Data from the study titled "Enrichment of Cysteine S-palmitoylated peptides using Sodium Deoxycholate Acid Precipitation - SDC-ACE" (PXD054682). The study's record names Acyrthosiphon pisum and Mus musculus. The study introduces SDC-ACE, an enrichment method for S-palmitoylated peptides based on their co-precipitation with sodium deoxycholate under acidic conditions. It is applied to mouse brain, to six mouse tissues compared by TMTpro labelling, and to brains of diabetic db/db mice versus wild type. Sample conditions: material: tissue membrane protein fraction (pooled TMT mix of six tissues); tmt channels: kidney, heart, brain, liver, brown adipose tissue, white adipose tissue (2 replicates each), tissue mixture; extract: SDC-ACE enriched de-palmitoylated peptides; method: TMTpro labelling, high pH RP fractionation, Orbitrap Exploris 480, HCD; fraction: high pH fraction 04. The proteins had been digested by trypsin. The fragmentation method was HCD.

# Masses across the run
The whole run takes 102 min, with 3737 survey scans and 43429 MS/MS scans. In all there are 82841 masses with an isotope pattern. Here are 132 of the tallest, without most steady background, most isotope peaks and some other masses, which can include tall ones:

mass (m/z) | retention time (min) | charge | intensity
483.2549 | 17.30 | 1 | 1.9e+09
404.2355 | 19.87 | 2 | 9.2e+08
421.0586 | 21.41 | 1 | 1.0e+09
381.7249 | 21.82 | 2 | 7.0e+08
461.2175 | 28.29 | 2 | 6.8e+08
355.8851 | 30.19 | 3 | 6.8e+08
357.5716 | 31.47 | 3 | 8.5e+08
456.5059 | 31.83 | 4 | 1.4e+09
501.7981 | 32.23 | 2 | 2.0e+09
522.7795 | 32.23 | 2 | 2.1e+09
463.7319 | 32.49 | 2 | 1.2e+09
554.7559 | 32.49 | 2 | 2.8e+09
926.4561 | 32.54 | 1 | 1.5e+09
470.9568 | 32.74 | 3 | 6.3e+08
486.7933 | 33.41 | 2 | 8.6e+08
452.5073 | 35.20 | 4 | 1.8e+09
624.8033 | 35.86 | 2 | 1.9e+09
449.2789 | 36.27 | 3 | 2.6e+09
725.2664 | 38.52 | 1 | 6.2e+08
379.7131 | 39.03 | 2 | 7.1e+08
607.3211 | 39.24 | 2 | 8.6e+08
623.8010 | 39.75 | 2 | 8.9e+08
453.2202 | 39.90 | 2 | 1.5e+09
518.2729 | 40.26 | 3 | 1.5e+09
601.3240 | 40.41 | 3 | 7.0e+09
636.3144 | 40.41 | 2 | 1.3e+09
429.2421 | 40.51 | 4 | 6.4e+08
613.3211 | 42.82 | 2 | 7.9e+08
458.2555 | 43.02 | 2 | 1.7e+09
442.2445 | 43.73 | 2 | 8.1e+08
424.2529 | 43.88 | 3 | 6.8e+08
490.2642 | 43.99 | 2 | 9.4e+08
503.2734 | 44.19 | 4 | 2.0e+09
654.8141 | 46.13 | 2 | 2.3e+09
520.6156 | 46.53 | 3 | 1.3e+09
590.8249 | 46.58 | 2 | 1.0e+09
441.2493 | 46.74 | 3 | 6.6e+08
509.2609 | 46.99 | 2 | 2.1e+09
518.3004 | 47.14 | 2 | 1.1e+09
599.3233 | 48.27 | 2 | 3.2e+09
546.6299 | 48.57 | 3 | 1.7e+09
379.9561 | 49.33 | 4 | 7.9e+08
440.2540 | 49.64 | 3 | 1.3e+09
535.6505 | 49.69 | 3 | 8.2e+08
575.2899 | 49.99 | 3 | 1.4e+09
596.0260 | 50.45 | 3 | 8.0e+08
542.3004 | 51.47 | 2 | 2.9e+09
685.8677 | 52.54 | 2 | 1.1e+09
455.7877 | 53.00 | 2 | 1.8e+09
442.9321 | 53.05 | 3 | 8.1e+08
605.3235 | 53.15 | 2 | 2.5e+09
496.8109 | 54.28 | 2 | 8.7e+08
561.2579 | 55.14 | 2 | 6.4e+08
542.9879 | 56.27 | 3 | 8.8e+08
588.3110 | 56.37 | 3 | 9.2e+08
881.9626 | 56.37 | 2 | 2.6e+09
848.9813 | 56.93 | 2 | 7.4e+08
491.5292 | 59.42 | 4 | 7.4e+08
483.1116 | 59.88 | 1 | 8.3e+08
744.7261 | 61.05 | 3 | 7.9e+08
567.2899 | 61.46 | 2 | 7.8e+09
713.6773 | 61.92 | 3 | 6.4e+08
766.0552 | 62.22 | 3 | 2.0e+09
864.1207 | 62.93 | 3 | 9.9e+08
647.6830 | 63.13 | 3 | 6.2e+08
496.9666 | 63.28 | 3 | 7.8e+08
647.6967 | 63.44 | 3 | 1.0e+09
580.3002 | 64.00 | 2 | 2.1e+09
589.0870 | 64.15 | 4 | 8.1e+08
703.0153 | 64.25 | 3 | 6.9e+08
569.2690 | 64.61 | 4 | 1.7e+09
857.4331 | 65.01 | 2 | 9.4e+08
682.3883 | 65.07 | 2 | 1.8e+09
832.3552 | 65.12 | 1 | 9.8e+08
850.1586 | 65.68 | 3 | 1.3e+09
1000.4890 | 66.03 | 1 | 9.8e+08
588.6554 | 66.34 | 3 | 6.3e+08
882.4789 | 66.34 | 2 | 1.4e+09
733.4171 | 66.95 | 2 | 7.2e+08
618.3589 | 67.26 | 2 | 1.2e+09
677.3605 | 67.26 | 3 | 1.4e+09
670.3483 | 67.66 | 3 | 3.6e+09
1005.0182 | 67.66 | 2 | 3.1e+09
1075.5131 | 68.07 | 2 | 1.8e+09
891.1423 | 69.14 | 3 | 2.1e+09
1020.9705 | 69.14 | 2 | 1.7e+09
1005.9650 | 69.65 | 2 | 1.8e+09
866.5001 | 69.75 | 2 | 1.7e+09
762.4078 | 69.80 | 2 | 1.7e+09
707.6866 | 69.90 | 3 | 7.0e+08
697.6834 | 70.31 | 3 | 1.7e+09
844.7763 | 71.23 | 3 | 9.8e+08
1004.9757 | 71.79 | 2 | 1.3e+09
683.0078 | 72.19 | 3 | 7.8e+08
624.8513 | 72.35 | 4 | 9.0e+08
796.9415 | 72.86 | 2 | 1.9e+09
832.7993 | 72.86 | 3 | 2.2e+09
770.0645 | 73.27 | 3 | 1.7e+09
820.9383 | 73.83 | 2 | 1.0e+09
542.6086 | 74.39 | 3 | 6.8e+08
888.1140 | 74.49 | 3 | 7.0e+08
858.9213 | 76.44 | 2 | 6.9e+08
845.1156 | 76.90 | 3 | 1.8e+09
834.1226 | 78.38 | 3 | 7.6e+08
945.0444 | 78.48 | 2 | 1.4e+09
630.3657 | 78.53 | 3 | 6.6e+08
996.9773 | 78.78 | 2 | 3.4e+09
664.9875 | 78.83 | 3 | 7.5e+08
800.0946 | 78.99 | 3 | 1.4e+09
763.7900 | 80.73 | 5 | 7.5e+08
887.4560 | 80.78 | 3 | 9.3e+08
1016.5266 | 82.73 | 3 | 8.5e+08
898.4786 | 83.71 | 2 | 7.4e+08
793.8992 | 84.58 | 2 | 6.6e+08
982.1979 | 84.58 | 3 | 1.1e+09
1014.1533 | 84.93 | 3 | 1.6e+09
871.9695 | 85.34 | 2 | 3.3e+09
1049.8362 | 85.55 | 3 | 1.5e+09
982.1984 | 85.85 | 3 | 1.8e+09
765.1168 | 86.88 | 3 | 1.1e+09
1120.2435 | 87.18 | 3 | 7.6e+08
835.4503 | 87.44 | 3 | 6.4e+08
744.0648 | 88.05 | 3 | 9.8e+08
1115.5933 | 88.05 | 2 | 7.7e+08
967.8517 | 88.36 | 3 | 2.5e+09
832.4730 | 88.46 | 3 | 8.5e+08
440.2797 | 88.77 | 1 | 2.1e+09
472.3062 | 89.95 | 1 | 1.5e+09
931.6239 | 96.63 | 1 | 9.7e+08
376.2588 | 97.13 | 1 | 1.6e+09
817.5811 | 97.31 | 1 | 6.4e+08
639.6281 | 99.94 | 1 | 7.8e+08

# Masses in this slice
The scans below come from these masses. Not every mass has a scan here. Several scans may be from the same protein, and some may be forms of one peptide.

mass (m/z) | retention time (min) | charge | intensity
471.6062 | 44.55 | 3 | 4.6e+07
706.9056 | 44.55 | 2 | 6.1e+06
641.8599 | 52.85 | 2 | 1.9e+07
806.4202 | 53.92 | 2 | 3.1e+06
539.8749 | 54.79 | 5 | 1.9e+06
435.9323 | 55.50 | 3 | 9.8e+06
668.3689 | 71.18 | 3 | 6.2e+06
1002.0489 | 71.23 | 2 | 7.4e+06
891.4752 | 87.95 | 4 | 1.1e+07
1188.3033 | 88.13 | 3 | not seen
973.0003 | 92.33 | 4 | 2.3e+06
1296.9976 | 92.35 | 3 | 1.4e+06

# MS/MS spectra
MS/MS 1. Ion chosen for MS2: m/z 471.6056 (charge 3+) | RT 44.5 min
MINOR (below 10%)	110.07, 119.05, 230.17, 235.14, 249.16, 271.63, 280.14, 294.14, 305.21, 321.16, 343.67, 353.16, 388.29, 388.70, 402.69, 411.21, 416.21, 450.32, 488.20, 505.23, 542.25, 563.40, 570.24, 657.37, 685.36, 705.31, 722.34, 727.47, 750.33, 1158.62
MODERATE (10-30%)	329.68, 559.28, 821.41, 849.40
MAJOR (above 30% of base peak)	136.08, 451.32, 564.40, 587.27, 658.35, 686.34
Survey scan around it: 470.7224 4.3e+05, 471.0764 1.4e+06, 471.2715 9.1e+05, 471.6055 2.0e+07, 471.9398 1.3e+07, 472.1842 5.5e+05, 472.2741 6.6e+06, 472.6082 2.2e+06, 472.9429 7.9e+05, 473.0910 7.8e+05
Matches:
- VC[+57.0215]RGNVYLK[+304.2071], 0.99
From: V-type proton ATPase 116 kDa subunit a 4 (Atp6v0a4, Q920R6)
What each peak is:
- 451.32: y1
- 564.40: y2
- 727.47: y3
- 657.37: y8 2+
- 416.21: b3
- 587.27: b5
- 294.14: b5 2+
- 686.34: b6
- 343.67: b6 2+
- 849.40: b7
- 570.24: b5-NH3
- 559.28: a5
- 658.35: a6
- 821.41: a7
- 488.20: C[+57.0215]RGN internal
- 136.08: imm Y
- 305.21: cleaved tag

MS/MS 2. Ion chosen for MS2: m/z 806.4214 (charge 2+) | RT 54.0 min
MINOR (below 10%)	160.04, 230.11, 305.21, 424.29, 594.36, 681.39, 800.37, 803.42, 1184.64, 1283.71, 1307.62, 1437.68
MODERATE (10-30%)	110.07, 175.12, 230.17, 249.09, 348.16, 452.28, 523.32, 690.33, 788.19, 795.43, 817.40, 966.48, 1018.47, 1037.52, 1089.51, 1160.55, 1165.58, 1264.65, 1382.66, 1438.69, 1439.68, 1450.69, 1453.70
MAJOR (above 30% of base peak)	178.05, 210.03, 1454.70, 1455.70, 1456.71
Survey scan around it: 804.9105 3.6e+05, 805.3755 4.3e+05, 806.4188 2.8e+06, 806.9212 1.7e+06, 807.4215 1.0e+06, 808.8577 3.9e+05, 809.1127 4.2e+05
Matches:
- [+304.2071]-FAASNPC[+57.0215]GSIQR, 0.90
From: Midasin (Mdn1, A2ANY6)
What each peak is:
- 175.12: y1
- 817.40: y7
- 1018.47: y9
- 1089.51: y10
- 1160.55: y11
- 452.28: b1
- 523.32: b2
- 594.36: b3
- 681.39: b4
- 795.43: b5
- 800.37: y7-NH3
- 424.29: a1
- 230.11: AAS internal
- 305.21: cleaved tag

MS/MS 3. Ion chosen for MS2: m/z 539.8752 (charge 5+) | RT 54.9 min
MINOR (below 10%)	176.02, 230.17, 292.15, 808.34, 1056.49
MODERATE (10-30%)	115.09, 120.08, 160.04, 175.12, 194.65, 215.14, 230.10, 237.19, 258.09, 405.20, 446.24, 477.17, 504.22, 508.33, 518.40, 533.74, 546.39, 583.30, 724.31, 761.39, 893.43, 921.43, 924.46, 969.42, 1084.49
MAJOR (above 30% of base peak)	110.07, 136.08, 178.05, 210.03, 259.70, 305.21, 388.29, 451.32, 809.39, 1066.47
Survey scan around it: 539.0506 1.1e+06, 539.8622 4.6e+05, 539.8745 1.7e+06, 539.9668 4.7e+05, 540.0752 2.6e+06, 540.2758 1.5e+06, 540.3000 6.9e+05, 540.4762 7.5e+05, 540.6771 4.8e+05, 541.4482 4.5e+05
Matches:
- K[+304.2071]IC[+57.0215]DGFRATIYPC[+57.0215]PEHAAER, 0.80
- [+304.2071]-KIC[+57.0215]DGFRATIYPC[+57.0215]PEHAAER, 0.10
The doubt is over which residue is modified.
From: V-type proton ATPase 116 kDa subunit a 4 (Atp6v0a4, Q920R6)
What each peak is, taking the likeliest candidate:
- 175.12: y1
- 446.24: y4
- 583.30: y5
- 292.15: y5 2+
- 809.39: y7
- 405.20: y7 2+
- 969.42: y8
- 1066.47: y9
- 533.74: y9 2+
- 546.39: b2
- 518.40: a2
- 110.07: imm H
- 120.08: imm F
- 136.08: imm Y
- 305.21: cleaved tag

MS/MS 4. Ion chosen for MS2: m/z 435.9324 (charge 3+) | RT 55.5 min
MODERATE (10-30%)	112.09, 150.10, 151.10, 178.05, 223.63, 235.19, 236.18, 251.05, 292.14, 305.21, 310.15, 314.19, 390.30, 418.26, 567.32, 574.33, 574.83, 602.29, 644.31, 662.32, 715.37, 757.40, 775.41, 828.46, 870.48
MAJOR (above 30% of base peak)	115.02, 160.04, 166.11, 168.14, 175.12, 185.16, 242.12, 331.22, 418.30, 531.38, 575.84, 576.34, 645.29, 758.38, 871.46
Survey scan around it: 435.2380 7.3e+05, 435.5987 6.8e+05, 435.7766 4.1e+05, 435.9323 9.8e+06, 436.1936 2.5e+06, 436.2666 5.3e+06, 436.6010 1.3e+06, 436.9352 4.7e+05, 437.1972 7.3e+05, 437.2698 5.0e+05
Matches:
- [+304.2071]-LILSEDRR, 0.99
From: Erythroid membrane-associated protein (Ermap, Q9JLN5)
What each peak is:
- 175.12: y1
- 331.22: y2
- 166.11: y2 2+
- 223.63: y3 2+
- 662.32: y5
- 775.41: y6
- 418.30: b1
- 531.38: b2
- 314.19: y2-NH3
- 644.31: y5-H2O
- 645.29: y5-NH3
- 757.40: y6-H2O
- 758.38: y6-NH3
- 870.48: y7-H2O
- 871.46: y7-NH3
- 390.30: a1
- 112.09: imm R-NH3
- 305.21: cleaved tag

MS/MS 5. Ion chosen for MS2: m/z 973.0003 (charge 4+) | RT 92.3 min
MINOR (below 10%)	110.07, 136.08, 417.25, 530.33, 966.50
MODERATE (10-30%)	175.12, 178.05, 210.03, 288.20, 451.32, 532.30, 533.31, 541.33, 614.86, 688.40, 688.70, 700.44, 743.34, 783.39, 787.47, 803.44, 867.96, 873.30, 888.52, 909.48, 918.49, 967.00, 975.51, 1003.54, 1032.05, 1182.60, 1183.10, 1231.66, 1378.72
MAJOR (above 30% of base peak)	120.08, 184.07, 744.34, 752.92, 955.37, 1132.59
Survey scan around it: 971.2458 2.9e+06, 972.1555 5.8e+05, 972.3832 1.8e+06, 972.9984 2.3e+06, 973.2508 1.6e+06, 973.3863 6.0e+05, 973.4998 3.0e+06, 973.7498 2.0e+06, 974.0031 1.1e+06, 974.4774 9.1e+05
Matches:
- [+304.2071]-K[+304.2071]TQDFFETETNLGEDFFVEDTSGLLELR, 0.99
From: V-type proton ATPase 116 kDa subunit a 4 (Atp6v0a4, Q920R6)
What each peak is:
- 175.12: y1
- 288.20: y2
- 417.25: y3
- 530.33: y4
- 700.44: y6
- 787.47: y7
- 888.52: y8
- 1003.54: y9
- 1132.59: y10
- 1231.66: y11
- 1378.72: y12
- 541.33: b4 2+
- 614.86: b5 2+
- 688.40: b6 2+
- 752.92: b7 2+
- 803.44: b8 2+
- 867.96: b9 2+
- 918.49: b10 2+
- 975.51: b11 2+
- 1032.05: b12 2+
- 1182.60: b15 2+
- 909.48: b10-H2O 2+
- 966.50: b11-H2O 2+
- 967.00: b11-NH3 2+
- 120.08: imm F
- 1183.10: b15 2+ M+1

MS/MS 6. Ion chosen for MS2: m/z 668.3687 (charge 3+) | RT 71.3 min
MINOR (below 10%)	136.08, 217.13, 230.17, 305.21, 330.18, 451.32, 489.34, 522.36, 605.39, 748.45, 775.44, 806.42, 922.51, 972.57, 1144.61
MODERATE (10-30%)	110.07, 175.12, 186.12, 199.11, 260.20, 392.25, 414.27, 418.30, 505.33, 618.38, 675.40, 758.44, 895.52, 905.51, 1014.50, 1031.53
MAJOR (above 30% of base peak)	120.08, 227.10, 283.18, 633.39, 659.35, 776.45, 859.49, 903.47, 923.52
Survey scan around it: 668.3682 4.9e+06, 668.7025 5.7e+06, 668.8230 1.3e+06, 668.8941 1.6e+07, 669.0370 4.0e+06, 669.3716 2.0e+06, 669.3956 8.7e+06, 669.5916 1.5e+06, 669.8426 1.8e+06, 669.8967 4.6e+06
Matches:
- [+304.2071]-SLQPEIQPFPQTASR, 0.99
From: Histidine-rich glycoprotein (Hrg, Q9ESB3)
What each peak is:
- 175.12: y1
- 659.35: y6
- 330.18: y6 2+
- 806.42: y7
- 903.47: y8
- 1031.53: y9
- 1144.61: y10
- 392.25: b1
- 505.33: b2
- 633.39: b3
- 859.49: b5
- 972.57: b6
- 1014.50: y9-NH3
- 605.39: a3
- 199.11: PE-CO internal
- 227.10: PE internal
- 120.08: imm F
- 305.21: cleaved tag

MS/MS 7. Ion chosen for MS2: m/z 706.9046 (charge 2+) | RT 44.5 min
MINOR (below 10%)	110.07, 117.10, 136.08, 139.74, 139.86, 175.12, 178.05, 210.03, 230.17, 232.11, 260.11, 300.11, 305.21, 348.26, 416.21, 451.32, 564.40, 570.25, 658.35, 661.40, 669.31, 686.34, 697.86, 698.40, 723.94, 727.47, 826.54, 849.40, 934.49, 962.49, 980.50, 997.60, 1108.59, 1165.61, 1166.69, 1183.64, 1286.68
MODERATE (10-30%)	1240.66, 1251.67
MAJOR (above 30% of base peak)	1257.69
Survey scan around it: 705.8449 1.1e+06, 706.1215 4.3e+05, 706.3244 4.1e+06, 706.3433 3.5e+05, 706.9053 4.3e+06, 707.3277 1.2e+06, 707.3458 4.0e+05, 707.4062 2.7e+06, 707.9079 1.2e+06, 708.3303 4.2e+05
Same neutral mass as scan 1, at another charge and at about the same time. The peaks in common include that scan's b3, b6, b7, y1, y2 and y3.
Matches:
- VC[+57.0215]RGNVYLK[+304.2071], 0.99
From: V-type proton ATPase 116 kDa subunit a 4 (Atp6v0a4, Q920R6)
What each peak is:
- 451.32: y1
- 564.40: y2
- 727.47: y3
- 826.54: y4
- 997.60: y6
- 260.11: b2
- 416.21: b3
- 686.34: b6
- 849.40: b7
- 962.49: b8
- 570.25: b5-NH3
- 669.31: b6-NH3
- 232.11: a2
- 658.35: a6
- 934.49: a8
- 136.08: imm Y
- 305.21: cleaved tag

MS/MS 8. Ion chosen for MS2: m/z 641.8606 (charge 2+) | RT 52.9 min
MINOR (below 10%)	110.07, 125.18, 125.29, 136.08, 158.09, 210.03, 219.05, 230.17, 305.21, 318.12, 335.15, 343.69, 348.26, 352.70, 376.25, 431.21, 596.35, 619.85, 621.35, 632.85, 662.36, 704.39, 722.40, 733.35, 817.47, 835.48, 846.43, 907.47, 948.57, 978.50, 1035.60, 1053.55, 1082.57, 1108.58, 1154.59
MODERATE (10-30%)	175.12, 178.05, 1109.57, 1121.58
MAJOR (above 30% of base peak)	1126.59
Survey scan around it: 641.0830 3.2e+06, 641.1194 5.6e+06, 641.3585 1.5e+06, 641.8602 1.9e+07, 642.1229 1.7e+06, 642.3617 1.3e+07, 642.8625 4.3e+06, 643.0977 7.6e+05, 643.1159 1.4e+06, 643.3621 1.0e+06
Matches:
- [+304.2071]-AGSTTLLC[+57.0215]R, 0.99
From: Leucine-rich repeat LGI family member 4 (Lgi4, Q8K1S1)
What each peak is:
- 175.12: y1
- 335.15: y2
- 662.36: y5
- 907.47: y8
- 376.25: b1
- 621.35: b4
- 722.40: b5
- 835.48: b6
- 948.57: b7
- 158.09: y1-NH3
- 318.12: y2-NH3
- 431.21: y3-NH3
- 704.39: b5-H2O
- 817.47: b6-H2O
- 348.26: a1
- 632.85: precursor-H2O 2+
- 305.21: cleaved tag

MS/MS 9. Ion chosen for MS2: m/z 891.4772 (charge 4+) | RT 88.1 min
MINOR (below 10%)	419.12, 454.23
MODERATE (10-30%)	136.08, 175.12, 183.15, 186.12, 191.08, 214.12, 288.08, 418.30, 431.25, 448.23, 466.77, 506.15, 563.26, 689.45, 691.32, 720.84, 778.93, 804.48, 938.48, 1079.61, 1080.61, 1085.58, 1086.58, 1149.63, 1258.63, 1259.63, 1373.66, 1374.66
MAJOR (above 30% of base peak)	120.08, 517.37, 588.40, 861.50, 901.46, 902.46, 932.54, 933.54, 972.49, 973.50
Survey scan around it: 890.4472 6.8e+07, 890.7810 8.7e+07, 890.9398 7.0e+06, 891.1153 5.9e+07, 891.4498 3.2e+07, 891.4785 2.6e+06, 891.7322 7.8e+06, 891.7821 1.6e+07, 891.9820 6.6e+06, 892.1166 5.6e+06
Matches:
- [+304.2071]-FLEDEMQNEILIQVPEK[+304.2071]DAETPLPR, 0.60
- [+304.2071]-LLNTFMAGVRDNDHLVRASSLSNLADIC[+57.0215]R, 0.05
More than one peptide fits the precursor and some of the fragments.
From: V-type proton ATPase 116 kDa subunit a 4 (Atp6v0a4, Q920R6), if the peptide is right
What each peak is, taking the likeliest candidate:
- 175.12: y1
- 778.93: y11 2+
- 938.48: b5
- 120.08: imm F

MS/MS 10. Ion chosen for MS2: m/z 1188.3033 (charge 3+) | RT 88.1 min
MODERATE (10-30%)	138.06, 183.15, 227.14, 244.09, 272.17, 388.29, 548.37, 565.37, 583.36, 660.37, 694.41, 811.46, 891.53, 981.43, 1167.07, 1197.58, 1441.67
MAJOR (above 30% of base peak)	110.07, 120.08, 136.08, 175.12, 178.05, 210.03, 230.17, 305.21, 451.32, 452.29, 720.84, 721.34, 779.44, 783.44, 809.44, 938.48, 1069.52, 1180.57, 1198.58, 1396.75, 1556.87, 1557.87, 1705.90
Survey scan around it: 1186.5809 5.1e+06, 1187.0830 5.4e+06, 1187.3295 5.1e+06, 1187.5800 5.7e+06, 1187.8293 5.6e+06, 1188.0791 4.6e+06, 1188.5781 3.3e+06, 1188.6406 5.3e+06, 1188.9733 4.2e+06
Matches:
- [+304.2071]-FLEDEMQNEILIQVPEK[+304.2071]DAETPLPR, 0.99
From: V-type proton ATPase 116 kDa subunit a 4 (Atp6v0a4, Q920R6)
What each peak is:
- 175.12: y1
- 272.17: y2
- 583.36: y5
- 783.44: y7
- 1556.87: y11
- 452.29: b1
- 565.37: b2
- 694.41: b3
- 809.44: b4
- 938.48: b5
- 1069.52: b6
- 1197.58: b7
- 120.08: imm F
- 305.21: cleaved tag
- 1198.58: b7 M+1
- 1557.87: y11 M+1

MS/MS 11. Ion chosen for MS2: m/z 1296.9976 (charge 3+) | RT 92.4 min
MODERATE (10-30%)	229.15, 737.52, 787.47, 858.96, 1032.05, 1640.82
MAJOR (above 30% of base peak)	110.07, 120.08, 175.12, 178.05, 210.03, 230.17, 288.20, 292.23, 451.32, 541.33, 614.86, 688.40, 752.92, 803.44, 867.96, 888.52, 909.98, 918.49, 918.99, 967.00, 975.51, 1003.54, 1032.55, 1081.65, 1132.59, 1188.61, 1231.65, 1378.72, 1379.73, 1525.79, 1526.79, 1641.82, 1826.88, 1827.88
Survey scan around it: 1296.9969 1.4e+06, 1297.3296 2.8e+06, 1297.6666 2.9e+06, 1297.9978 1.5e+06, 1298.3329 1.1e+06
The same neutral mass as scan 5, in a different charge state and at about the same time. Shared peaks include that scan's y1, y2, y7, y8, y9, y10, y11 and y12.
Matches:
- [+304.2071]-K[+304.2071]TQDFFETETNLGEDFFVEDTSGLLELR, 0.99
From: V-type proton ATPase 116 kDa subunit a 4 (Atp6v0a4, Q920R6)
What each peak is:
- 175.12: y1
- 288.20: y2
- 787.47: y7
- 888.52: y8
- 1003.54: y9
- 1132.59: y10
- 1231.65: y11
- 1378.72: y12
- 1525.79: y13
- 1640.82: y14
- 1826.88: y16
- 737.52: b1
- 1081.65: b4
- 541.33: b4 2+
- 614.86: b5 2+
- 688.40: b6 2+
- 752.92: b7 2+
- 803.44: b8 2+
- 867.96: b9 2+
- 918.49: b10 2+
- 975.51: b11 2+
- 1032.05: b12 2+
- 858.96: b9-H2O 2+
- 909.98: b10-NH3 2+
- 967.00: b11-NH3 2+
- 120.08: imm F
- 918.99: b10 2+ M+1
- 1032.55: b12 2+ M+1
- 1379.73: y12 M+1
- 1526.79: y13 M+1
- 1641.82: y14 M+1
- 1827.88: y16 M+1

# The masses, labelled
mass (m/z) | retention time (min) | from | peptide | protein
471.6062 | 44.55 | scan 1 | VC[+57.0215]RGNVYLK[+304.2071] | Atp6v0a4
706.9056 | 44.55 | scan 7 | VC[+57.0215]RGNVYLK[+304.2071] | Atp6v0a4
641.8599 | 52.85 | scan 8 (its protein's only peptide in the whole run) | [+304.2071]-AGSTTLLC[+57.0215]R | Lgi4 (rests on one peptide)
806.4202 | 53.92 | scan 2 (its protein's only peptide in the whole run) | [+304.2071]-FAASNPC[+57.0215]GSIQR | Mdn1 (rests on one peptide)
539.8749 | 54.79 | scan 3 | K[+304.2071]IC[+57.0215]DGFRATIYPC[+57.0215]PEHAAER (site uncertain) | Atp6v0a4
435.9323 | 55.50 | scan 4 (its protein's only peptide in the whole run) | [+304.2071]-LILSEDRR | Ermap (rests on one peptide)
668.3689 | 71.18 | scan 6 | [+304.2071]-SLQPEIQPFPQTASR | Hrg
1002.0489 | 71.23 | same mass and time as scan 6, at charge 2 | [+304.2071]-SLQPEIQPFPQTASR | Hrg
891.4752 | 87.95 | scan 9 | [+304.2071]-FLEDEMQNEILIQVPEK[+304.2071]DAETPLPR (uncertain) | Atp6v0a4, if the peptide is right
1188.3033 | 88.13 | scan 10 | [+304.2071]-FLEDEMQNEILIQVPEK[+304.2071]DAETPLPR | Atp6v0a4
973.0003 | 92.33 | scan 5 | [+304.2071]-K[+304.2071]TQDFFETETNLGEDFFVEDTSGLLELR | Atp6v0a4
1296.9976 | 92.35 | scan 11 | [+304.2071]-K[+304.2071]TQDFFETETNLGEDFFVEDTSGLLELR | Atp6v0a4

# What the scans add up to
- Scans 1, 3, 5, 7, 10 and 11: 4 peptides of V-type proton ATPase 116 kDa subunit a 4 (Atp6v0a4, Q920R6). These scans cover residues 67-91, 133-160, 192-200 and 237-256 of its 833 residues. Scan 9 may belong here too.